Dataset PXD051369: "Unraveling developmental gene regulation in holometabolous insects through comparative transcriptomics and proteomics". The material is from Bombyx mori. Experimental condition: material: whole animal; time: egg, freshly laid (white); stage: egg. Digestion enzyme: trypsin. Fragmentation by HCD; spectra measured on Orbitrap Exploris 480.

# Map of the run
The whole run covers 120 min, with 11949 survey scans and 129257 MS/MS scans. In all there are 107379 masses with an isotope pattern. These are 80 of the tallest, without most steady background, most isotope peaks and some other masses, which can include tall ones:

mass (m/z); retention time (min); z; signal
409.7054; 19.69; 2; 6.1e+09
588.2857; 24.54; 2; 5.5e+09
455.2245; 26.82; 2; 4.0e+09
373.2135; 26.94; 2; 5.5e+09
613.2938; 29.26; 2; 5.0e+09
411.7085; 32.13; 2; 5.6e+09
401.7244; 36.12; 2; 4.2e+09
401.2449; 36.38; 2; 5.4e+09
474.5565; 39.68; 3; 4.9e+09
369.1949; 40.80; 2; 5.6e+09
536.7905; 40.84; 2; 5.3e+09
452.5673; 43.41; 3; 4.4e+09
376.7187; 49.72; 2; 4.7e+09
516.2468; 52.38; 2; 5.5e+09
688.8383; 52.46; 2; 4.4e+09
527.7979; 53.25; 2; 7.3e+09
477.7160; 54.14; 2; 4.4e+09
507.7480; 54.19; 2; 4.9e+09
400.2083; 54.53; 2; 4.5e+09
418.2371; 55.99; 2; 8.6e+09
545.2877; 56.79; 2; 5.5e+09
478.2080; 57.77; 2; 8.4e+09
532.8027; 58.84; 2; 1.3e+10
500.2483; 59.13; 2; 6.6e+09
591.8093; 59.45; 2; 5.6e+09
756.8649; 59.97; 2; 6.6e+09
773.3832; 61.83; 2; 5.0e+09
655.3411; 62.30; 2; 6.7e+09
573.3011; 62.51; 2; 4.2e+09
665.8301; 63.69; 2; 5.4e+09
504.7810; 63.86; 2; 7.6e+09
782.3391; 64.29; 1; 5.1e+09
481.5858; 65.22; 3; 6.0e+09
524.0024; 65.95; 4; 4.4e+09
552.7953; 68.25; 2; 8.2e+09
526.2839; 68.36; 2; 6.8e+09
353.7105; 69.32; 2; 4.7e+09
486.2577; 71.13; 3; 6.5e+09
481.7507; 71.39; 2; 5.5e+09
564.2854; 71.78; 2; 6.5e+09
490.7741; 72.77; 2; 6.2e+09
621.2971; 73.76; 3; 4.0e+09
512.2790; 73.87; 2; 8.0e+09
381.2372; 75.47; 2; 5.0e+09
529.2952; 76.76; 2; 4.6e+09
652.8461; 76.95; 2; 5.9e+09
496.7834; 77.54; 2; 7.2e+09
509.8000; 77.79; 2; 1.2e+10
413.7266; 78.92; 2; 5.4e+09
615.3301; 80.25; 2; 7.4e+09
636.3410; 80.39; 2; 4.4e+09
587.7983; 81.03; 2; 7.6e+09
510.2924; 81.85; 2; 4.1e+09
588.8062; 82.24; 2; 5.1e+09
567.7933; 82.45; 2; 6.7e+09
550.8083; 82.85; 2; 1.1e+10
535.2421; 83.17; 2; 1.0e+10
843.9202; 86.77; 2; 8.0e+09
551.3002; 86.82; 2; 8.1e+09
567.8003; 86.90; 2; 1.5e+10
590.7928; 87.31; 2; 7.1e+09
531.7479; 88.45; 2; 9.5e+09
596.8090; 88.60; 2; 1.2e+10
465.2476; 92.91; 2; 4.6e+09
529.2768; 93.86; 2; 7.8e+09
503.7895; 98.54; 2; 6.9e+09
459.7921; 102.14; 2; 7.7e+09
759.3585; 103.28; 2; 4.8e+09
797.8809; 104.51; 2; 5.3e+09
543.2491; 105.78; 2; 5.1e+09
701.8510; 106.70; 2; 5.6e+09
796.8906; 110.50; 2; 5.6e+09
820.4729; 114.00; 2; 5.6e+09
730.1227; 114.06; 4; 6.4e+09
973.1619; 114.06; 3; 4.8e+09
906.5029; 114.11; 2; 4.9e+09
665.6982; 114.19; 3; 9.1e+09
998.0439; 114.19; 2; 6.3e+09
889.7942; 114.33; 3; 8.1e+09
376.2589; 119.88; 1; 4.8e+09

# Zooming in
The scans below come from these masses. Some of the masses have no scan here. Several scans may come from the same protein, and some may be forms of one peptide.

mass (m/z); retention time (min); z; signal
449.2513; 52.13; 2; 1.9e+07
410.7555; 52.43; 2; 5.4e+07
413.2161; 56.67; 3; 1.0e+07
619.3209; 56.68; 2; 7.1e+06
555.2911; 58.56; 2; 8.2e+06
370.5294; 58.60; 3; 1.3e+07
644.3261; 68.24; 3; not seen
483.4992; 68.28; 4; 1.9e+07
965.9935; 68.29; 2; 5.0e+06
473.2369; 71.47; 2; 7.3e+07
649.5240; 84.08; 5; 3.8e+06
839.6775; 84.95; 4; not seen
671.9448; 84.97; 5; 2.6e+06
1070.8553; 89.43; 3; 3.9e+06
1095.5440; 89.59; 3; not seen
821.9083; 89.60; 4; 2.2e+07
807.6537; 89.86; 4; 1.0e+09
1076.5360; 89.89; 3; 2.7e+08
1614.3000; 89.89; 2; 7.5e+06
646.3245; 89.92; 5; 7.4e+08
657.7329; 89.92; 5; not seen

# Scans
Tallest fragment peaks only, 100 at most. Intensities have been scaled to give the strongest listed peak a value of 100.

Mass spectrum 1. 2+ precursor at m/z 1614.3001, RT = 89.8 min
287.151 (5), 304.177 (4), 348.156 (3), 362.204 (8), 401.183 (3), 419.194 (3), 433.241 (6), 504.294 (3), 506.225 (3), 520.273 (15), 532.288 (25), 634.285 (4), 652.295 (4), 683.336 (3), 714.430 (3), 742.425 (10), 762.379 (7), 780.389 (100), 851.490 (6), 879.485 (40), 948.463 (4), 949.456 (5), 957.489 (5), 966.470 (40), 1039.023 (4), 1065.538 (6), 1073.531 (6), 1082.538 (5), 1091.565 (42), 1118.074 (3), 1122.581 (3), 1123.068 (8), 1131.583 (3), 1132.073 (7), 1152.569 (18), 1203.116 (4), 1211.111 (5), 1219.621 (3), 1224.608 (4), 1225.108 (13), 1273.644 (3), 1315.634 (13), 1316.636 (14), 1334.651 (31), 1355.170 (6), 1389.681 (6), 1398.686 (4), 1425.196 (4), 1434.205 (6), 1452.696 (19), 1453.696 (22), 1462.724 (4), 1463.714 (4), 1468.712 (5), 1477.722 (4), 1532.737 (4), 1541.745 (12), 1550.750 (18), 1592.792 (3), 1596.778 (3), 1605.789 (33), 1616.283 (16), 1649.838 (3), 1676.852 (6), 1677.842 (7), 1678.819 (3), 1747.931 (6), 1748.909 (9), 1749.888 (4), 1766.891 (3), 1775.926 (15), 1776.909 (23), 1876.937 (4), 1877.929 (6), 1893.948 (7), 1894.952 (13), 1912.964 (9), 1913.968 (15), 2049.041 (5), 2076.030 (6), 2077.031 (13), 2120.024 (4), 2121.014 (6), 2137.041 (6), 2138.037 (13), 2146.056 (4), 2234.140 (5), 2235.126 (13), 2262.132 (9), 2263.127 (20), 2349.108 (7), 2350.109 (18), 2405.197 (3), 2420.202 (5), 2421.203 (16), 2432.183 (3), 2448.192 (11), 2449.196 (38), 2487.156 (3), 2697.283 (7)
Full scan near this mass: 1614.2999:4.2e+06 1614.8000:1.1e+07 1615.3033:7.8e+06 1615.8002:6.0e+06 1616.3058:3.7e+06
Annotated peaks: 287.15 b2-17, 304.18 b2, 348.16 int PYS, 362.20 y3, 419.19 int PYSA, 433.24 y4, 504.29 a4, 506.23 int PYSAS, 520.27 y5, 532.29 b4, 634.29 int PYSASQ, 683.34 y6, 714.43 a6, 742.43 b6, 762.38 y7-18, 780.39 y7, 851.49 a7, 879.49 b7, 948.46 y8-18, 966.47 y8, 1065.54 y9, 1073.53 b18-17^2, 1091.57 b9, 1152.57 y10, 1219.62 b10, 1224.61 b20^2, 1315.63 y11, 1316.64 b11-18, 1334.65 b11, 1389.68 b23-17^2, 1425.20 b24-17^2, 1452.70 y12, 1453.70 y12 M+1, 1468.71 b25-17^2, 1532.74 b26-17^2, 1605.79 p-17^2, 1676.85 b14, 1677.84 b14 M+1, 1876.94 y16-17, 1877.93 y16-17 M+1, 1893.95 y16, 1894.95 b16-18, 1912.96 b16, 1913.97 b16 M+1, 2076.03 b17, 2077.03 b17 M+1, 2120.02 y18-17, 2121.01 y18-17 M+1, 2137.04 y18, 2138.04 y18 M+1, 2234.14 a19, 2235.13 a19 M+1, 2262.13 b19, 2263.13 b19 M+1, 2349.11 y20, 2350.11 y20 M+1, 2420.20 a20, 2448.19 b20
Best candidate: FRVEPLHPDQDQTLVHYSVWPYSASQK
Chance of being right: 0.99
Protein: Vitellogenin (VG, Q27309)

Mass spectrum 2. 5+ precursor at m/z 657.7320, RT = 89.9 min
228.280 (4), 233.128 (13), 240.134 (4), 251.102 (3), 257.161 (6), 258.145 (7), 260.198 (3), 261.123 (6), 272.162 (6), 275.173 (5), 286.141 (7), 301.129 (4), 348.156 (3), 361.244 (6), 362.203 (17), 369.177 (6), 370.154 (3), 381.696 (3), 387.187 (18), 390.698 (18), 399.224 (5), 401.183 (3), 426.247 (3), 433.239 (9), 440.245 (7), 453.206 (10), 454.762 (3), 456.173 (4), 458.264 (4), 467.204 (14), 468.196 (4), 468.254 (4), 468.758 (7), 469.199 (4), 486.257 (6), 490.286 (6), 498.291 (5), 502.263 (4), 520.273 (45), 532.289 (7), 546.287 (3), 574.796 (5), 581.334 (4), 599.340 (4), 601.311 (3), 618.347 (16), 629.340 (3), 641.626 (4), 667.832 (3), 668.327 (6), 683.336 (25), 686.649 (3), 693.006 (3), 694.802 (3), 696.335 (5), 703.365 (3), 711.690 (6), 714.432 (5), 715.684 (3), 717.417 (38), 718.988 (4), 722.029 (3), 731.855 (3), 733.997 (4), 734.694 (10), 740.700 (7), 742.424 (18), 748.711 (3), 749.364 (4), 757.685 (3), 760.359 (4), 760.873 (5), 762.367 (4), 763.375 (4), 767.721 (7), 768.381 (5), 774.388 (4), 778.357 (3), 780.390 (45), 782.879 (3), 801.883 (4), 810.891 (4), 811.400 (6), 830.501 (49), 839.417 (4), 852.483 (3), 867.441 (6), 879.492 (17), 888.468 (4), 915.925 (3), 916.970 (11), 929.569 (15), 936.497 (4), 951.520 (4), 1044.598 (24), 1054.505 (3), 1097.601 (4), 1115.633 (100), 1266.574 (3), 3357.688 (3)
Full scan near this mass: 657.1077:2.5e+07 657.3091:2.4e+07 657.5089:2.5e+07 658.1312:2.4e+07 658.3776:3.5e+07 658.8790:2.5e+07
Annotated peaks: 257.16 y2-18, 258.15 y2-17, 275.17 y2, 348.16 int PYS, 362.20 y3, 381.70 y7-18^2, 390.70 y7^2, 433.24 y4, 456.17 int PDQD, 468.76 b7^2, 502.26 y5-18, 520.27 y5, 532.29 b4, 574.80 b9^2, 629.34 b5, 683.34 y6, 696.34 b11^2, 711.69 b17^3, 714.43 a6, 740.70 b18^3, 742.42 b6, 780.39 y7, 801.88 b13-18^2, 810.89 b13^2, 811.40 b13^2 M+1, 867.44 b14^2, 916.97 b15^2, 936.50 b7
Best candidate: FRVEPLH(cam)PDQDQTLVHYSVWPYSASQK
Chance of being right: 0.30
Lower-ranked matches: FRVEPLHPD(cam)QDQTLVHYSVWPYSASQK (0.25); FRVEPLHPDQD(cam)QTLVHYSVWPYSASQK (0.15); other (0.30)
The site of the modification is ambiguous.
Protein: Vitellogenin (VG, Q27309), if the peptide is right

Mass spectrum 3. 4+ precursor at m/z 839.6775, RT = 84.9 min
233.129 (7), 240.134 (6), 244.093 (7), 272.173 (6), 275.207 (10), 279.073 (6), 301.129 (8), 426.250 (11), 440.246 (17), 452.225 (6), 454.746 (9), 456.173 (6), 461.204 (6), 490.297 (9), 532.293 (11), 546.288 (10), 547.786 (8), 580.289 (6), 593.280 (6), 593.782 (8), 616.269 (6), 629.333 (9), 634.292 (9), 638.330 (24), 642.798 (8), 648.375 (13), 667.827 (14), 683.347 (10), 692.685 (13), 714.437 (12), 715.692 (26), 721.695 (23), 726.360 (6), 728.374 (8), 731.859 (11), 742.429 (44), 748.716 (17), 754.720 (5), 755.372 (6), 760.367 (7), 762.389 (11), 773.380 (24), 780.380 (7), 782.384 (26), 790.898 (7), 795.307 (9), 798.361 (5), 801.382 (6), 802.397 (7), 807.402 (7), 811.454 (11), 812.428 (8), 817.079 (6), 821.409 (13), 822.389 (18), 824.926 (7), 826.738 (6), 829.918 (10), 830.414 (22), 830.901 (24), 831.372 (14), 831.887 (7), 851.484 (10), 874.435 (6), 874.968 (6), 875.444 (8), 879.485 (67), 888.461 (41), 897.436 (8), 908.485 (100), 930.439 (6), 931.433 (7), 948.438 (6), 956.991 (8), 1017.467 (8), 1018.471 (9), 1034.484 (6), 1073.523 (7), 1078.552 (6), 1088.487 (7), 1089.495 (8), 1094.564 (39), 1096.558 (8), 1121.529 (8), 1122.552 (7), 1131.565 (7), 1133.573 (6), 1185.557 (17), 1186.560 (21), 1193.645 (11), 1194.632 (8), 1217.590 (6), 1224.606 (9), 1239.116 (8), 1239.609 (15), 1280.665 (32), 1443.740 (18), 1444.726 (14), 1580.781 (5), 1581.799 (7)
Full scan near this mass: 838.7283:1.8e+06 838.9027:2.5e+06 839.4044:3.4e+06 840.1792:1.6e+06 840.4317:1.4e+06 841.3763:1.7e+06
Relative to scan 1, this peptide measures about 128.10 Da heavier. Recurring here: that scan's b4, b6, b7 and b20^2. Moved by the same mass: scan 1's y3 to 490.30 (y4 here), y5 to 648.38 (y6 here), y7 to 908.49 (y8 here), y8 to 1094.56 (y9 here), y9 to 1193.65 (y10 here).
Annotated peaks: 244.09 int DQ, 275.21 y2, 301.13 int HY, 440.25 b7^2, 454.75 y8^2, 456.17 int PDQD, 490.30 y4, 532.29 b4, 546.29 b9^2, 547.79 y9^2, 629.33 b5, 638.33 b16^3, 648.38 y6, 667.83 b11^2, 692.69 b17^3, 721.70 b18^3, 731.86 b12^2, 742.43 b6, 754.72 b19^3, 773.38 b13-18^2, 782.38 b13^2, 790.90 y13^2, 829.92 b14-18^2, 830.41 b14-17^2, 851.48 a7, 879.49 b7, 888.46 b15^2, 908.49 y8, 956.99 b16^2, 1073.52 b18-17^2, 1094.56 y9, 1122.55 b19-18^2, 1131.57 b19^2, 1193.65 y10, 1224.61 b20^2, 1239.12 y21^2, 1239.61 y21^2 M+1, 1280.67 y11, 1443.74 y12, 1580.78 y13
Best candidate: FRVEPLHPDQDQTLVHYSVWPYSASQKK
Chance of being right: 0.99
Protein: Vitellogenin (VG, Q27309)

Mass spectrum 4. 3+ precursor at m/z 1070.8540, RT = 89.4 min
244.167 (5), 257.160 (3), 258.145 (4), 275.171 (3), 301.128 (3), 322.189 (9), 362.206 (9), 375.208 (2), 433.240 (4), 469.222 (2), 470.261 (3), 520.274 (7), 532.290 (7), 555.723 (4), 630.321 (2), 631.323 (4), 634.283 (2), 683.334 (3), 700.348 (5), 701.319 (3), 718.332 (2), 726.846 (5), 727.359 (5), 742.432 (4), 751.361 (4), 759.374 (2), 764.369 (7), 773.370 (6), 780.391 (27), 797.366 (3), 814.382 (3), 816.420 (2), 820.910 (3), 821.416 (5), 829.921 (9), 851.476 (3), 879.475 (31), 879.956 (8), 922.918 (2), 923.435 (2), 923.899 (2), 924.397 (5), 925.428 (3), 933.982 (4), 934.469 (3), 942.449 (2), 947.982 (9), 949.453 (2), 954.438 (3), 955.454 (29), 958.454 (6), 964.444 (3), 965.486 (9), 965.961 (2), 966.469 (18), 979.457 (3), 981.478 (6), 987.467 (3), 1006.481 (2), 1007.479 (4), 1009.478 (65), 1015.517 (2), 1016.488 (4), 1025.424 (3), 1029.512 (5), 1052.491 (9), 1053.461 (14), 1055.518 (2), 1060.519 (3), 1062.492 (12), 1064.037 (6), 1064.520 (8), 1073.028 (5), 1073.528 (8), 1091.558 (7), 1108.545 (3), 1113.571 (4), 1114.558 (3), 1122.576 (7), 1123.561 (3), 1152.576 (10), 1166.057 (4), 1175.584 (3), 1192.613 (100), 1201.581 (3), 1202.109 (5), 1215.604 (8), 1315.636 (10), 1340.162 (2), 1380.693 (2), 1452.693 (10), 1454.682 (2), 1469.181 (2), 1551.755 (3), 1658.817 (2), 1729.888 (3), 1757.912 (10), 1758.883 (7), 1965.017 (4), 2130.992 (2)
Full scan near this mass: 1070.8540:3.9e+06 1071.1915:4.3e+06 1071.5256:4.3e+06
Annotated peaks: 257.16 y2-18, 258.15 y2-17, 275.17 y2, 362.21 y3, 433.24 y4, 520.27 y5, 532.29 b4, 634.28 int PYSASQ, 683.33 y6, 718.33 y12-17^2, 726.85 y12^2, 742.43 b6, 780.39 y7, 821.42 b14-18^2, 879.48 b7, 879.96 b15^2, 949.45 y8-17, 966.47 y8, 1060.52 y18^2, 1064.52 b18-18^2, 1073.53 b18^2, 1091.56 b9, 1114.56 b19-17^2, 1152.58 y10, 1315.64 y11, 1340.16 y23^2, 1452.69 y12, 1551.76 y13, 1758.88 b15
Best candidate: FRVEPLHPDQ(-nh3)DQTLVHYSVWPYSASQK
Chance of being right: 0.20
Lower-ranked matches: FRVEPLHPDQDQ(-nh3)TLVHYSVWPYSASQK (0.20); other (0.60)
The site of the modification is ambiguous.
Protein: Vitellogenin (VG, Q27309), if the peptide is right

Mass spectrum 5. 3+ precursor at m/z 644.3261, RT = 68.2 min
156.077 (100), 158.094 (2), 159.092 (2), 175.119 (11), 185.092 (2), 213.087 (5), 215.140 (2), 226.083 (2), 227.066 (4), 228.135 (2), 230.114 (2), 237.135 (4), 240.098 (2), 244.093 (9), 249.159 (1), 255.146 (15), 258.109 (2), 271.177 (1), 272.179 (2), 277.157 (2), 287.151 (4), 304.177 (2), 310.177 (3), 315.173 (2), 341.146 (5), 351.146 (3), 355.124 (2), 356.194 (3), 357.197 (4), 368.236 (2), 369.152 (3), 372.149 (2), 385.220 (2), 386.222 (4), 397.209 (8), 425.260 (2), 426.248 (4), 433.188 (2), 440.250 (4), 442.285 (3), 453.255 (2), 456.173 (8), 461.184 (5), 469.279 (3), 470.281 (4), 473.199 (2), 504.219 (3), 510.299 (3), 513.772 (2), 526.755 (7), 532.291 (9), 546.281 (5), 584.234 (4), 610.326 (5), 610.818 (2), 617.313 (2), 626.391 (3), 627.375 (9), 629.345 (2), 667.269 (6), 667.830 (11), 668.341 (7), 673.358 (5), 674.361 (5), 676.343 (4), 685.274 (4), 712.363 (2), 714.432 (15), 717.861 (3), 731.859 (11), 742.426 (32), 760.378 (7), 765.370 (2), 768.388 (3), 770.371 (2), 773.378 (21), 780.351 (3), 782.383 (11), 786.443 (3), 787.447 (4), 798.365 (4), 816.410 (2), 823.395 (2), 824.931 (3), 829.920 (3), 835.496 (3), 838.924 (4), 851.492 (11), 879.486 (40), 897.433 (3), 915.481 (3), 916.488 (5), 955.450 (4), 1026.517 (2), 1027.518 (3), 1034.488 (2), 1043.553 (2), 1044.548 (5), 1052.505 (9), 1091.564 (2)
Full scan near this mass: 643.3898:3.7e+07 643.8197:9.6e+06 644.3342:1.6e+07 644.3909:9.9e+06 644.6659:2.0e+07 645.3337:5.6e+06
Compared with scan 1, the neutral mass is about 1296.63 Da lighter. Recurring here: scan 1's b2, b4, b6, b7 and b9.
Annotated peaks: 156.08 y1, 185.09 int PD-28, 213.09 int PD, 215.14 int TL, 230.11 int QT, 237.14 y2-18, 244.09 int DQ, 255.15 y2, 287.15 b2-17, 304.18 b2, 315.17 b5^2, 341.15 int PDQ, 372.15 int QDQ, 385.22 int RVE, 386.22 b3-17, 440.25 b7^2, 456.17 int PDQD, 469.28 y4, 473.20 int QDQT, 526.76 y9^2, 532.29 b4, 546.28 b9^2, 584.23 int PDQDQ, 629.35 b5, 667.83 b11^2, 712.36 y6, 714.43 a6, 731.86 b12^2, 742.43 b6, 773.38 b13-18^2, 782.38 b13^2, 823.40 y7-17, 829.92 b14-18^2, 838.92 b14^2, 851.49 a7, 879.49 b7, 955.45 y8, 1034.49 y9-18, 1052.51 y9, 1091.56 b9
Best candidate: FRVEPLHPDQDQTLVH
Chance of being right: 0.90
Protein: Vitellogenin (VG, Q27309)

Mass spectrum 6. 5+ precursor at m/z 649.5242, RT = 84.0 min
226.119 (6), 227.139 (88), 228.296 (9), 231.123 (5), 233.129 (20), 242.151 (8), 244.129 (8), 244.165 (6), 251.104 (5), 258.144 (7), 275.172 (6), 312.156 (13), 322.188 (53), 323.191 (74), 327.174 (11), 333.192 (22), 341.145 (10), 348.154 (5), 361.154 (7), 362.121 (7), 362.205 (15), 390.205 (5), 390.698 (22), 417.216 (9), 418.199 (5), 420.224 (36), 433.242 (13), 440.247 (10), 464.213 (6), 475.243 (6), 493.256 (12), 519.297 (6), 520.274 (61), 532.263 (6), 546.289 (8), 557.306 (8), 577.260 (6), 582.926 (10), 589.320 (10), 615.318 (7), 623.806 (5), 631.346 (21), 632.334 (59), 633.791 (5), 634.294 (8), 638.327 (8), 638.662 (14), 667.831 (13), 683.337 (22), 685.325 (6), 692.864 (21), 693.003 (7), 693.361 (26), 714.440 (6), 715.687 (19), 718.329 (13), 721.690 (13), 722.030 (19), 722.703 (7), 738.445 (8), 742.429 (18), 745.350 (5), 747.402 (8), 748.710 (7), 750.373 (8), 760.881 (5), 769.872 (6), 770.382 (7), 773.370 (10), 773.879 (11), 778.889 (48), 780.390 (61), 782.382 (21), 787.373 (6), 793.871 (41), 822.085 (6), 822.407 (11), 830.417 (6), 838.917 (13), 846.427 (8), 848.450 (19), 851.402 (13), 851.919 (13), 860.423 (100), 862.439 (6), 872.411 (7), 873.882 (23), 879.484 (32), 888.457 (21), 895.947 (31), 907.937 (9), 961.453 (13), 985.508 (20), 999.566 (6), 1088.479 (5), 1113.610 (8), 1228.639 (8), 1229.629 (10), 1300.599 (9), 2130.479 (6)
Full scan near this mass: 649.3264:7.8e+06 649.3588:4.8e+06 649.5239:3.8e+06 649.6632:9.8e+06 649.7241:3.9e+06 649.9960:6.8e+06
Annotated peaks: no ion series assigned
Best candidate: unassigned

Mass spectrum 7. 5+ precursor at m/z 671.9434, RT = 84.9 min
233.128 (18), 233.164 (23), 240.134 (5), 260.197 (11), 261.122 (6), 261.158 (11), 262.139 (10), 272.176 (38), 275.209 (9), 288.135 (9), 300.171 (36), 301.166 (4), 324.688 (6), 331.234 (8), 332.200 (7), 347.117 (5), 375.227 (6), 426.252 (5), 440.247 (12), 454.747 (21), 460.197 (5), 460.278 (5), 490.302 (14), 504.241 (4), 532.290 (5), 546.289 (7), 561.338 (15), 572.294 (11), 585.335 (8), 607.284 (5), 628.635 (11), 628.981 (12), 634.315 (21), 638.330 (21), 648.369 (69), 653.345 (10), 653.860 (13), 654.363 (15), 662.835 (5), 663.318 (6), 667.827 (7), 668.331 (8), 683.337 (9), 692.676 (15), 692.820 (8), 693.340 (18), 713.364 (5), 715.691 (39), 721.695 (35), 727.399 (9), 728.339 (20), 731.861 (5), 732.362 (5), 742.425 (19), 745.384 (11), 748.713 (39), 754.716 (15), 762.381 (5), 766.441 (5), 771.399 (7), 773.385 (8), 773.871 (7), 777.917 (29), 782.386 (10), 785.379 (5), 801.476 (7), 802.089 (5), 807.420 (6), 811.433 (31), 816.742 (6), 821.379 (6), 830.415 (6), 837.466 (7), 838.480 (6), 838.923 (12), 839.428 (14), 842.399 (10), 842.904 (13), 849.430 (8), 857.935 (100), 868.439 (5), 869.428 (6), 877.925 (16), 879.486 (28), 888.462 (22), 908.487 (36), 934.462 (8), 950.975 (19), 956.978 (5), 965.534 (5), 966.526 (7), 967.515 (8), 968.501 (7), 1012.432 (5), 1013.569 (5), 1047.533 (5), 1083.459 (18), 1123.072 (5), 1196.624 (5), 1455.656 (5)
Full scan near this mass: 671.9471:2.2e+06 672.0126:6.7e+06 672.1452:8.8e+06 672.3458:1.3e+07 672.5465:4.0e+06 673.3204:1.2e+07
The same neutral mass as scan 3, at another charge and at about the same time. The peaks in common include that scan's b17^3, b18^3, b19^3, y2, y4, y6, y8 and y8^2.
Annotated peaks: 275.21 y2, 324.69 y6^2, 440.25 b7^2, 454.75 y8^2, 490.30 y4, 532.29 b4, 546.29 b9^2, 561.34 y5, 638.33 b16^3, 648.37 y6, 667.83 b11^2, 668.33 b11^2 M+1, 692.68 b17^3, 713.36 y12-18^2, 721.70 b18^3, 731.86 b12^2, 732.36 b12^2 M+1, 742.43 b6, 754.72 b19^3, 773.39 b13-18^2, 773.87 b13-17^2, 782.39 b13^2, 811.43 y7, 816.74 b20^3, 830.42 b14-17^2, 838.92 b14^2, 839.43 b14^2 M+1, 879.49 b7, 888.46 b15^2, 908.49 y8, 1123.07 b19-17^2
Best candidate: FRVEPLHPDQDQTLVHYSVWPYSASQKK
Chance of being right: 0.99
Protein: Vitellogenin (VG, Q27309)

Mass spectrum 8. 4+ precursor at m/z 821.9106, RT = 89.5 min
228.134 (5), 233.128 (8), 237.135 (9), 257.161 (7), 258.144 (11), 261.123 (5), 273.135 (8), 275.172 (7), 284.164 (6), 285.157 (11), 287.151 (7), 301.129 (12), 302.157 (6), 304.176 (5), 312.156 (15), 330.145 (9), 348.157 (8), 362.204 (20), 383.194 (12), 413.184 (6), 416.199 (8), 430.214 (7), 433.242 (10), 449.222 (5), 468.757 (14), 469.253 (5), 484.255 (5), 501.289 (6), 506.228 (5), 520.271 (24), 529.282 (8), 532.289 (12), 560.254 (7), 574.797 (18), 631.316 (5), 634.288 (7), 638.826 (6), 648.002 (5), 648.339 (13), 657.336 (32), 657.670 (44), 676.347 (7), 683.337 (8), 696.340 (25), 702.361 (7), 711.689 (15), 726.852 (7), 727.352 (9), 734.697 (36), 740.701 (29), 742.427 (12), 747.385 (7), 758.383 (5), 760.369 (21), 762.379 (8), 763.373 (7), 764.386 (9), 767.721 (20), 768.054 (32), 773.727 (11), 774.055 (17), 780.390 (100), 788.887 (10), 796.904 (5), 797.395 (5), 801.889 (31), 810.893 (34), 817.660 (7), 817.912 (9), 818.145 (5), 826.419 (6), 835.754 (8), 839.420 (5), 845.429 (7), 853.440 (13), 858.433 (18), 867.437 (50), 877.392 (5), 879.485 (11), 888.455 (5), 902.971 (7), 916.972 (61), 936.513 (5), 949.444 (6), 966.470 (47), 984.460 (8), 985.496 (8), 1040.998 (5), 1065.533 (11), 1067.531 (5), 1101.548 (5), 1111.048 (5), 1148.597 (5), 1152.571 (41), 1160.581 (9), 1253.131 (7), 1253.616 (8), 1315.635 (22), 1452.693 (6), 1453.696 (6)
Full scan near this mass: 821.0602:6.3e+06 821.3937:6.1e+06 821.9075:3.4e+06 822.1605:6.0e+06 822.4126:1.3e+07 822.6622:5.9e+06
Relative to scan 1, the neutral mass is about 57.03 Da heavier. The peaks in common include scan 1's y5, y6, y7, y8, y9, y10, y11 and y12. Shifted by that mass, divided by the ion's charge: that scan's b7 to 936.51, b9 to 1148.60, b20^2 to 1253.13.
Annotated peaks: 233.13 int PY-28, 237.14 int VH, 257.16 y2-18, 258.14 y2-17, 261.12 int PY, 273.14 int HY-28, 275.17 y2, 287.15 b2-17, 301.13 int HY, 304.18 b2, 330.15 int PYS-18, 348.16 int PYS, 362.20 y3, 433.24 y4, 468.76 b7^2, 506.23 int PYSAS, 520.27 y5, 532.29 b4, 574.80 b9^2, 634.29 int PYSASQ, 638.83 b10^2, 657.34 b16^3, 657.67 b16^3 M+1, 683.34 y6, 696.34 b11^2, 711.69 b17^3, 726.85 y12^2, 727.35 y12^2 M+1, 740.70 b18^3, 742.43 b6, 760.37 b12^2, 762.38 y7-18, 773.73 b19^3, 774.06 b19^3 M+1, 780.39 y7, 801.89 b13-18^2, 810.89 b13^2, 817.66 p-17^4, 817.91 p-17^4 M+1, 835.75 b20^3, 858.43 b14-18^2, 867.44 b14^2, 916.97 b15^2, 936.51 b7, 949.44 y8-17, 966.47 y8, 985.50 b16^2, 1065.53 y9, 1101.55 b18-18^2, 1148.60 b9, 1152.57 y10, 1253.13 b20^2, 1315.64 y11, 1452.69 y12, 1453.70 b24-17^2
Best candidate: FRVEPLH(cam)PDQDQTLVHYSVWPYSASQK
Chance of being right: 0.75
Lower-ranked matches: other (0.25)
Protein: Vitellogenin (VG, Q27309), if the peptide is right

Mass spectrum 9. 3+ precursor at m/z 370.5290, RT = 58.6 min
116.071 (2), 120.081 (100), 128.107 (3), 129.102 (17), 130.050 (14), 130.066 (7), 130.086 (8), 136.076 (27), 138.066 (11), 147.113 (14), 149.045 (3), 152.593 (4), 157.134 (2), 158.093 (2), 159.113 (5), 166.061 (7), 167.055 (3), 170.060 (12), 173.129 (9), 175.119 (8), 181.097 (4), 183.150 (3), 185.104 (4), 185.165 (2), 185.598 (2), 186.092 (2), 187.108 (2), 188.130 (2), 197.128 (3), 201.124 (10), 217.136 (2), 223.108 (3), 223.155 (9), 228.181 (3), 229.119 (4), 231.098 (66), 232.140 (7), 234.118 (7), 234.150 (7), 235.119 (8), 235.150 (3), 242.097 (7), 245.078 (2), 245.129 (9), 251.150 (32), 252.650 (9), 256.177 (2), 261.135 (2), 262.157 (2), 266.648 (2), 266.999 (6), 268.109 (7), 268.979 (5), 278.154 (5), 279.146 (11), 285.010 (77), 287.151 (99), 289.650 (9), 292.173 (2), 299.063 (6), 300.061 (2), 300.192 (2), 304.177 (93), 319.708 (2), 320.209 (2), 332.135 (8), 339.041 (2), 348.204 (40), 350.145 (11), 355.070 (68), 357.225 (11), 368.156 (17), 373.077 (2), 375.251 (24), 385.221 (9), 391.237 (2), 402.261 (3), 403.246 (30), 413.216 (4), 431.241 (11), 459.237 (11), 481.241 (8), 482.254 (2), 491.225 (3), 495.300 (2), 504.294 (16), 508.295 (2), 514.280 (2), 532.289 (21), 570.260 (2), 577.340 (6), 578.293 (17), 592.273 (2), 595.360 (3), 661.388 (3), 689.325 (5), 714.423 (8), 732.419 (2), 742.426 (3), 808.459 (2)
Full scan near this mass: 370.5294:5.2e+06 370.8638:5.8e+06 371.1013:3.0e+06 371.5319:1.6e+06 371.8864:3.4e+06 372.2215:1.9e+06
Compared with scan 5, the neutral mass is about 821.39 Da lighter. Recurring here: scan 5's b2, b4 and b6.
Annotated peaks: 120.08 imm F, 152.59 b2^2, 201.12 int VE-28, 223.16 int LH-28, 228.18 int RV-28, 229.12 int VE, 231.10 y2, 235.12 int HP, 251.15 int LH, 256.18 int RV, 266.65 b4^2, 287.15 b2-17, 289.65 y5^2, 304.18 b2, 348.20 int PLH, 350.15 y3-18, 368.16 y3, 375.25 a3, 385.22 int RVE, 403.25 b3, 431.24 b7-18^2, 481.24 y4, 504.29 a4, 514.28 b4-18, 532.29 b4, 578.29 y5, 689.33 y6-18, 742.43 b6
Best candidate: FRVEPLHPD
Chance of being right: 0.99
Protein: Vitellogenin (VG, Q27309)

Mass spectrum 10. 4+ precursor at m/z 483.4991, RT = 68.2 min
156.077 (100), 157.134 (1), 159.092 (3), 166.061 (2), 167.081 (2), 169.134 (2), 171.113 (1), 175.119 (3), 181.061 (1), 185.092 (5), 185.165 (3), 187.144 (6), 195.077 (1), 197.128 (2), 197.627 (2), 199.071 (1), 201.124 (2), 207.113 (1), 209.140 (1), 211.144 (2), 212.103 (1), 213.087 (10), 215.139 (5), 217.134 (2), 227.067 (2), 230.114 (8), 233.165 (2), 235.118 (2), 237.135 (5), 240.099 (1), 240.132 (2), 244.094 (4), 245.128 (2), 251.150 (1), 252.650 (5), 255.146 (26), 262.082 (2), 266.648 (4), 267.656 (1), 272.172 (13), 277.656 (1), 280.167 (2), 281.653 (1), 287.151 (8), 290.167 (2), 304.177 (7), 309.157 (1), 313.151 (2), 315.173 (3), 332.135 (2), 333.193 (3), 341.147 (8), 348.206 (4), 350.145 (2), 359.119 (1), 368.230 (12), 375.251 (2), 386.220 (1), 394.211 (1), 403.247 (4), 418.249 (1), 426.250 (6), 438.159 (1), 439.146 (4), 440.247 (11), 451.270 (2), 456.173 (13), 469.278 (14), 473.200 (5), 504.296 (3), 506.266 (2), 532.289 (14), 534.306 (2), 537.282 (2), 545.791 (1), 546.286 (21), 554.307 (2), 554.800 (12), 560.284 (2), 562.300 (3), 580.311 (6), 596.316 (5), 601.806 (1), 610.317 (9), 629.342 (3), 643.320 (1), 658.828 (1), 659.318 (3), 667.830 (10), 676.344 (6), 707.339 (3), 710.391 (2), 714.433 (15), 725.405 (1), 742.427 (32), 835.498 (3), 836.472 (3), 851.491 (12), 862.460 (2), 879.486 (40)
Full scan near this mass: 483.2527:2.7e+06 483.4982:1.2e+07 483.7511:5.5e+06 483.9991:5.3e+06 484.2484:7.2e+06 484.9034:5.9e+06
The same neutral mass as scan 5, at another charge and at about the same time. Recurring here: scan 5's b6, b7, b7^2, b9^2, b11^2, y1, y2 and y4.
Annotated peaks: 156.08 y1, 185.09 int PD-28, 187.14 int TL-28, 197.13 int TL-18, 211.14 int PL, 212.10 int QT-18, 213.09 int PD, 215.14 int TL, 230.11 int QT, 235.12 int HP, 237.14 y2-18, 244.09 int DQ, 251.15 int LH, 255.15 y2, 266.65 b4^2, 287.15 b2-17, 290.17 y5-18^2, 304.18 b2, 315.17 b5^2, 341.15 int PDQ, 348.21 int PLH, 350.15 int HPD, 359.12 int DQD, 368.23 y3, 375.25 a3, 386.22 b3-17, 403.25 b3, 440.25 b7^2, 451.27 y4-18, 456.17 int PDQD, 469.28 y4, 473.20 int QDQT, 504.30 a4, 532.29 b4, 537.28 b9-18^2, 546.29 b9^2, 560.28 int PLHPD, 580.31 y5-17, 601.81 b10-17^2, 610.32 b10^2, 629.34 b5, 643.32 y11-17^2, 658.83 b11-18^2, 659.32 b11-17^2, 667.83 b11^2, 714.43 a6, 725.41 b6-17, 742.43 b6, 851.49 a7, 862.46 b7-17, 879.49 b7
Best candidate: FRVEPLHPDQDQTLVH
Chance of being right: 0.99
Protein: Vitellogenin (VG, Q27309)

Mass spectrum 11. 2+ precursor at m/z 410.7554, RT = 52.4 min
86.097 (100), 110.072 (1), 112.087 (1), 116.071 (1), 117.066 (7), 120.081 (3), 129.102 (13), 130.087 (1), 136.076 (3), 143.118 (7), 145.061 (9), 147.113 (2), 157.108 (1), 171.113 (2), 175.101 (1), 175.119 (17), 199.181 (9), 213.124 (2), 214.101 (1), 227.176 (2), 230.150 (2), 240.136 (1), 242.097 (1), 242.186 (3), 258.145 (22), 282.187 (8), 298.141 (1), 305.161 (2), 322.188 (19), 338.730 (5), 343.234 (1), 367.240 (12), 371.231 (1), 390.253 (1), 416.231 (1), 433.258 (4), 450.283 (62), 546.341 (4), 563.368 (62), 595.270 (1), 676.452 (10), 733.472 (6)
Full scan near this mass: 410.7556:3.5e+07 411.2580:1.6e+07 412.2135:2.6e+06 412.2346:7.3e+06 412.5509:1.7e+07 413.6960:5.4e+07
Annotated peaks: 86.10 imm L/I, 112.09 imm R-17, 117.07 a2, 120.08 imm F, 143.12 int GL-28, 145.06 b2, 157.11 y1-18, 171.11 int GL, 175.12 y1, 199.18 int LI-28, 227.18 int LI, 230.15 a3, 240.14 b3-18, 242.19 int IK, 258.15 b3, 282.19 y4^2, 305.16 y2-17, 322.19 y2, 338.73 y5^2, 343.23 a4, 367.24 y6^2, 371.23 b4, 433.26 y3-17, 450.28 y3, 546.34 y4-17, 563.37 y4, 676.45 y5, 733.47 y6
Best candidate: SGLIKFR
Chance of being right: 0.99
Protein: Vitellogenin (VG, Q27309)

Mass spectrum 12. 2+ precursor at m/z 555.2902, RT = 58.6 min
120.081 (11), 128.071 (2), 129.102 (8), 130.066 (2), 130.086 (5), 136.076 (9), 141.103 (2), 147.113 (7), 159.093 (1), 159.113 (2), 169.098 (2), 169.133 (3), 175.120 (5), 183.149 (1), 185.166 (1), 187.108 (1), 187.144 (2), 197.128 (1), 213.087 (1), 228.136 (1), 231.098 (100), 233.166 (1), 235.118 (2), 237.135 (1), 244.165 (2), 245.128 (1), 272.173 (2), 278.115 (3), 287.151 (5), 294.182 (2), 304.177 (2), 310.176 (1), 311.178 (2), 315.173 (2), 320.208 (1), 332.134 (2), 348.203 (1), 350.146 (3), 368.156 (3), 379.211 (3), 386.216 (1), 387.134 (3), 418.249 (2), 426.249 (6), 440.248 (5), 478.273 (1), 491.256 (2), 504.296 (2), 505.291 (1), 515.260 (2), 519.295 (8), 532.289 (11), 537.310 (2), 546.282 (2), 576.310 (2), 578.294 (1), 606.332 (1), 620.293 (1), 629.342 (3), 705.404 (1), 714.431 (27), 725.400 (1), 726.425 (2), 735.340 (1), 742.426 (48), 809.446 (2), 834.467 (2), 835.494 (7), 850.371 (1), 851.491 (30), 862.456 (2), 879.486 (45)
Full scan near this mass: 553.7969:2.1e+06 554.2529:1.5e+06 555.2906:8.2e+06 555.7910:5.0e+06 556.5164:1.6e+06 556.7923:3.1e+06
Same neutral mass as scan 9, in a different charge state and at about the same time. Recurring here: that scan's b2, b4, b6, y2, y3 and y5.
Annotated peaks: 120.08 imm F, 213.09 y2-18, 231.10 y2, 235.12 int HP, 287.15 b2-17, 304.18 b2, 315.17 b5^2, 348.20 int PLH, 350.15 y3-18, 368.16 y3, 386.22 b3-17, 440.25 b7^2, 504.30 a4, 515.26 b4-17, 532.29 b4, 546.28 p-18^2, 578.29 y5, 629.34 b5, 714.43 a6, 725.40 b6-17, 742.43 b6, 851.49 a7, 862.46 b7-17, 879.49 b7
Best candidate: FRVEPLHPD
Chance of being right: 0.98
Protein: Vitellogenin (VG, Q27309)

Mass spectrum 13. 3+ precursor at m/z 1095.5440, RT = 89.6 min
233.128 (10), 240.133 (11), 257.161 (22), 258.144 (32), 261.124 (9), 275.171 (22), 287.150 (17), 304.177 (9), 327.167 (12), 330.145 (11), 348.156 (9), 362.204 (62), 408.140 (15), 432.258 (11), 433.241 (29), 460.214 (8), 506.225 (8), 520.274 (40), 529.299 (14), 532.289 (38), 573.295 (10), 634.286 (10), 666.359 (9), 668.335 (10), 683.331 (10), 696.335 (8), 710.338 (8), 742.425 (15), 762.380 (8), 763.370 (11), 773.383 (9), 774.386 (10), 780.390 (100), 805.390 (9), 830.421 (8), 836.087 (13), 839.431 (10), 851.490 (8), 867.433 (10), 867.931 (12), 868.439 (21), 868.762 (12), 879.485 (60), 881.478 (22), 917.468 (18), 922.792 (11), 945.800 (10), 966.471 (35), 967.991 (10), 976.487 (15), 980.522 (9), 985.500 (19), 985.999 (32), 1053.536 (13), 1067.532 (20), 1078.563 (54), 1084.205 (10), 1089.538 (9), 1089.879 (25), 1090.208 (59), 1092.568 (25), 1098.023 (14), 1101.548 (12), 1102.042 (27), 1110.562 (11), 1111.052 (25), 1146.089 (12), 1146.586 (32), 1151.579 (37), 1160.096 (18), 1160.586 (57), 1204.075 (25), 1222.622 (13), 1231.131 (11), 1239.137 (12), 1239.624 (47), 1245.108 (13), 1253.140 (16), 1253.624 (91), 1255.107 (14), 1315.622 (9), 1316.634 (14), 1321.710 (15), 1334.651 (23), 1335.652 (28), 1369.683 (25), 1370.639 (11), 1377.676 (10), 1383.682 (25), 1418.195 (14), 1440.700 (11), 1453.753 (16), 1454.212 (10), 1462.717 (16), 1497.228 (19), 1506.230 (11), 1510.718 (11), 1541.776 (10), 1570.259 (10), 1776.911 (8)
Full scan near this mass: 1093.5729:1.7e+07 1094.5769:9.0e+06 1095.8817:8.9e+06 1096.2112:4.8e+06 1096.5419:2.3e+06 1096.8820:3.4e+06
Annotated peaks: 233.13 int PY-28, 257.16 y2-18, 258.14 y2-17, 261.12 int PY, 275.17 y2, 287.15 b2-17, 304.18 b2, 330.15 int PYS-18, 348.16 int PYS, 362.20 y3, 433.24 y4, 506.23 int PYSAS, 520.27 y5, 532.29 b4, 634.29 int PYSASQ, 683.33 y6, 742.43 b6, 762.38 y7-18, 763.37 y7-17, 773.38 b13-18^2, 780.39 y7, 851.49 a7, 879.49 b7, 966.47 y8, 976.49 b16-18^2, 985.50 b16^2, 986.00 b16^2 M+1, 1089.54 p-18^3, 1089.88 p-17^3, 1090.21 p-17^3 M+1, 1101.55 b18-18^2, 1102.04 b18-17^2, 1151.58 b19-17^2, 1315.62 y11, 1316.63 b11-18, 1334.65 b11, 1335.65 b11 M+1, 1418.20 b23-17^2, 1462.72 b12, 1497.23 b25-17^2
Best candidate: FRVEPLHPDQDQTLVH(cam)YSVWPYSASQK
Chance of being right: 0.40
Lower-ranked matches: other (0.60)
Protein: Vitellogenin (VG, Q27309), if the peptide is right

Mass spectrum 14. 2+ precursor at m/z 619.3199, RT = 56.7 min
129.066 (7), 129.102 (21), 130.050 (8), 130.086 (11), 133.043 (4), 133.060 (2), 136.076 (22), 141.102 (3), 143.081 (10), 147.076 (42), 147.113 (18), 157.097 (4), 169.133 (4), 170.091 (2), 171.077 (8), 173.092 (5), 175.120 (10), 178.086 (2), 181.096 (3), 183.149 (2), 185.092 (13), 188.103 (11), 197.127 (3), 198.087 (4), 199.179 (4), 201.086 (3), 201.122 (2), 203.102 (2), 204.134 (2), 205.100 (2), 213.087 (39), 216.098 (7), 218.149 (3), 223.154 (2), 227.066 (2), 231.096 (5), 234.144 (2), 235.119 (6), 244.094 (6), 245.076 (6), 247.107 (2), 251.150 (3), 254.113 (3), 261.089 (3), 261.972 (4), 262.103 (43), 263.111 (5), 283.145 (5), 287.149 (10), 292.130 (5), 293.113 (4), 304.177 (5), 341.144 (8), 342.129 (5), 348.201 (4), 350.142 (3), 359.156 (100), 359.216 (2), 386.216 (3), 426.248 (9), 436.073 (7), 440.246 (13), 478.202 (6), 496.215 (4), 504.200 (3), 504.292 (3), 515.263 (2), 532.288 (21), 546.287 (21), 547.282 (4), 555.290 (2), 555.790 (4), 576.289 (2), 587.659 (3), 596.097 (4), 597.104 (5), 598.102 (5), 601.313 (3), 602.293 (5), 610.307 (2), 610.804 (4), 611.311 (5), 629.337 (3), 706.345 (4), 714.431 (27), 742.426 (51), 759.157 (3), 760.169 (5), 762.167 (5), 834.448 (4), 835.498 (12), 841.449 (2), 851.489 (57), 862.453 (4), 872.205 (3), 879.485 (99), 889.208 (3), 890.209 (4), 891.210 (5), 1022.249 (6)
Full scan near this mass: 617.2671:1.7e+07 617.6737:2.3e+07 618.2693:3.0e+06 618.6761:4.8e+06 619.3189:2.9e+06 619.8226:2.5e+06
Against scan 12, this peptide measures about 128.06 Da heavier. Shared peaks include that scan's b2, b4, b5, b6, b7 and b7^2. Shifted by that mass: that scan's y2 to 359.16 (y3 here), y3 to 496.22 (y4 here), y5 to 706.35 (y6 here).
Annotated peaks: 129.07 y1-18, 130.05 y1-17, 147.08 y1, 185.09 int PD-28, 213.09 int PD, 223.15 int LH-28, 235.12 int HP, 244.09 y2-18, 245.08 y2-17, 251.15 int LH, 262.10 y2, 287.15 b2-17, 304.18 b2, 341.14 y3-18, 342.13 y3-17, 348.20 int PLH, 359.16 y3, 386.22 b3-17, 440.25 b7^2, 478.20 y4-18, 496.22 y4, 504.29 a4, 515.26 b4-17, 532.29 b4, 546.29 b9^2, 610.80 p-17^2, 611.31 p-17^2 M+1, 629.34 b5, 706.35 y6, 714.43 a6, 742.43 b6, 851.49 a7, 862.45 b7-17, 879.49 b7
Best candidate: FRVEPLHPDQ
Chance of being right: 0.99
Protein: Vitellogenin (VG, Q27309)

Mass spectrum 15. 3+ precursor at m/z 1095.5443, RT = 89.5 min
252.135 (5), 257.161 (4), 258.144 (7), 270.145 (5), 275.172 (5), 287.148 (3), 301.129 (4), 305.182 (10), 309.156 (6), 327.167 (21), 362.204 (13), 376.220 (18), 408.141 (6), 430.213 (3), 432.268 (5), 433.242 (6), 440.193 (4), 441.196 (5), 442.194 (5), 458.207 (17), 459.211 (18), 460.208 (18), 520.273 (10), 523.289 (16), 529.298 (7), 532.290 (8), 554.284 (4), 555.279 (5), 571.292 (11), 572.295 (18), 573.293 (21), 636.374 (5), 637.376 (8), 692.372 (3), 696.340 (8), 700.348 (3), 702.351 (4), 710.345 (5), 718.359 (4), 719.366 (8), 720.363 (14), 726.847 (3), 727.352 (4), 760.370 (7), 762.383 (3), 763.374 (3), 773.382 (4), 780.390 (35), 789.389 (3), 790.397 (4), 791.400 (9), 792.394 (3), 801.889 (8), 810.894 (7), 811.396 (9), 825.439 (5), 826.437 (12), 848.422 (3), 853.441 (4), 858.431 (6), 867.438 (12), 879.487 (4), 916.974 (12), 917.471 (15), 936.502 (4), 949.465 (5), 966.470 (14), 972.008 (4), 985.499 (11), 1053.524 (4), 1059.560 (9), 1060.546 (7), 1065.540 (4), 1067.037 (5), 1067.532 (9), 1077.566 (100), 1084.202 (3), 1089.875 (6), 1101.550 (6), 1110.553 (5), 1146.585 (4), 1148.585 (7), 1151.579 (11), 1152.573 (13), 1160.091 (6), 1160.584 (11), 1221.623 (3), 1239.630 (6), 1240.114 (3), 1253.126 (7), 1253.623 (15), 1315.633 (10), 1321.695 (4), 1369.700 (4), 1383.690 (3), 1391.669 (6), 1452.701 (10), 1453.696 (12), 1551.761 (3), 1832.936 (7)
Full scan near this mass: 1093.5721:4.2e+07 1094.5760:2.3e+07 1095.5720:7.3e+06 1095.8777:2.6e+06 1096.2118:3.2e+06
Annotated peaks: 257.16 y2-18, 258.14 y2-17, 275.17 y2, 287.15 b2-17, 362.20 y3, 433.24 y4, 520.27 y5, 532.29 b4, 696.34 b11^2, 726.85 y12^2, 727.35 y12^2 M+1, 760.37 b12^2, 762.38 y7-18, 780.39 y7, 801.89 b13-18^2, 810.89 b13^2, 811.40 b13^2 M+1, 858.43 b14-18^2, 867.44 b14^2, 916.97 b15^2, 917.47 b15^2 M+1, 936.50 b7, 966.47 y8, 985.50 b16^2, 1065.54 y9, 1067.04 b17^2, 1067.53 b17^2 M+1, 1089.88 p-17^3, 1101.55 b18-18^2, 1110.55 b18^2, 1148.59 b9, 1151.58 b19-17^2, 1152.57 y10, 1160.09 b19^2, 1160.58 b19^2 M+1, 1253.13 b20^2, 1253.62 b20^2 M+1, 1315.63 y11, 1391.67 b11, 1452.70 y12, 1453.70 b24-17^2, 1551.76 y13, 1832.94 b15
Best candidate: FRVEPLH(cam)PDQDQTLVHYSVWPYSASQK
Chance of being right: 0.40
Lower-ranked matches: FRVEPLHPD(cam)QDQTLVHYSVWPYSASQK (0.30); other (0.30)
The site of the modification is ambiguous.
Protein: Vitellogenin (VG, Q27309), if the peptide is right

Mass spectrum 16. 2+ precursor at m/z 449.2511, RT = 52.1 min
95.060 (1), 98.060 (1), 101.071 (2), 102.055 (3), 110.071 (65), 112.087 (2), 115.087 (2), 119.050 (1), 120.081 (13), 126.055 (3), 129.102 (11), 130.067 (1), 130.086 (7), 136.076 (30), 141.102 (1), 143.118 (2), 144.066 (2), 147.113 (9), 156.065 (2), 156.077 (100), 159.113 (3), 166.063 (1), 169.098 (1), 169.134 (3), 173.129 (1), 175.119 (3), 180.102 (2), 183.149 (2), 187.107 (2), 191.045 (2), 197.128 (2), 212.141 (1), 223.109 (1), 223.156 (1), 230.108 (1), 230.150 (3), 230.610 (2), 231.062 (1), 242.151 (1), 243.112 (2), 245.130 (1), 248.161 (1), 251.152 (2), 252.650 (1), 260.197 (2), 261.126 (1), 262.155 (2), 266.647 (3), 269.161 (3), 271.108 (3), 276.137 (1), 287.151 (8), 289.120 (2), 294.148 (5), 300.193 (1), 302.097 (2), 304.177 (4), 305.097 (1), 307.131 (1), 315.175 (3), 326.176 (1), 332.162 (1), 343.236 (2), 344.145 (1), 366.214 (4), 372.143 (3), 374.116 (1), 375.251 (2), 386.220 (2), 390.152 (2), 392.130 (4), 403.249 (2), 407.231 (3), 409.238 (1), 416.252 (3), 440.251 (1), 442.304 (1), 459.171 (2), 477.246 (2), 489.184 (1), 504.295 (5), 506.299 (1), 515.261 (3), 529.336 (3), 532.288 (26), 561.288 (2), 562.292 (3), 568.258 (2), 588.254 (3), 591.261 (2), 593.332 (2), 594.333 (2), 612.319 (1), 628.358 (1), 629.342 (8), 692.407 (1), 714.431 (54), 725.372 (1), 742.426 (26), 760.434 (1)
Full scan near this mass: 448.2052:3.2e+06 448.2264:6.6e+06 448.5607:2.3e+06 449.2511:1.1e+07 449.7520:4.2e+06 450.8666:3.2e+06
Relative to scan 9, the neutral mass is about 212.08 Da lighter. The peaks in common include scan 9's b2, b3, b4, b4^2 and b6. Shifted by that mass: scan 9's y3 to 156.08 (y1 here), y4 to 269.16 (y2 here), y5 to 366.21 (y3 here).
Annotated peaks: 102.06 imm E, 110.07 imm H, 112.09 imm R-17, 120.08 imm F, 156.08 y1, 251.15 y2-18, 266.65 b4^2, 269.16 y2, 287.15 b2-17, 304.18 b2, 315.18 b5^2, 366.21 y3, 375.25 a3, 386.22 b3-17, 403.25 b3, 477.25 y4-18, 504.30 a4, 515.26 b4-17, 532.29 b4, 612.32 b5-17, 629.34 b5, 714.43 a6, 742.43 b6
Best candidate: FRVEPLH
Chance of being right: 0.90
Protein: Vitellogenin (VG, Q27309)

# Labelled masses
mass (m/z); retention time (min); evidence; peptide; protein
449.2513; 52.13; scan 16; FRVEPLH; VG
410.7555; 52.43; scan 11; SGLIKFR; VG
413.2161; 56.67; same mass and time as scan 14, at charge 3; FRVEPLHPDQ; VG
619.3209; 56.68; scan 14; FRVEPLHPDQ; VG
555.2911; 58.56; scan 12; FRVEPLHPD; VG
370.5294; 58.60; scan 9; FRVEPLHPD; VG
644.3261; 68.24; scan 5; FRVEPLHPDQDQTLVH; VG
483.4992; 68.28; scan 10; FRVEPLHPDQDQTLVH; VG
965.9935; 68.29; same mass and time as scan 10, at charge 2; FRVEPLHPDQDQTLVH; VG
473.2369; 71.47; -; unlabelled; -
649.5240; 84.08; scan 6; unlabelled; -
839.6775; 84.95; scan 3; FRVEPLHPDQDQTLVHYSVWPYSASQKK; VG
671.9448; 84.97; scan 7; FRVEPLHPDQDQTLVHYSVWPYSASQKK; VG
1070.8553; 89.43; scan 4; FRVEPLHPDQ(-nh3)DQTLVHYSVWPYSASQK (only a guess); VG, if the peptide is right
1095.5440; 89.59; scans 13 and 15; FRVEPLH(cam)PDQDQTLVHYSVWPYSASQK (only a guess); VG, if the peptide is right
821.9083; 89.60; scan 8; FRVEPLH(cam)PDQDQTLVHYSVWPYSASQK (uncertain); VG, if the peptide is right
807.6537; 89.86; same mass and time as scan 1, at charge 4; FRVEPLHPDQDQTLVHYSVWPYSASQK; VG
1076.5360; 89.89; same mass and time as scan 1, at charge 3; FRVEPLHPDQDQTLVHYSVWPYSASQK; VG
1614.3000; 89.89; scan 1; FRVEPLHPDQDQTLVHYSVWPYSASQK; VG
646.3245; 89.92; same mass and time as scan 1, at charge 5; FRVEPLHPDQDQTLVHYSVWPYSASQK; VG
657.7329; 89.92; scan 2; FRVEPLH(cam)PDQDQTLVHYSVWPYSASQK (only a guess); VG, if the peptide is right

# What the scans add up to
- Scans 1, 3, 5, 7, 9, 10, 11, 12, 14 and 16: 7 peptides of Vitellogenin (VG, Q27309). These scans cover residues 1026-1058 of its 1782 residues. Scans 2, 4, 8, 13 and 15 may belong here too.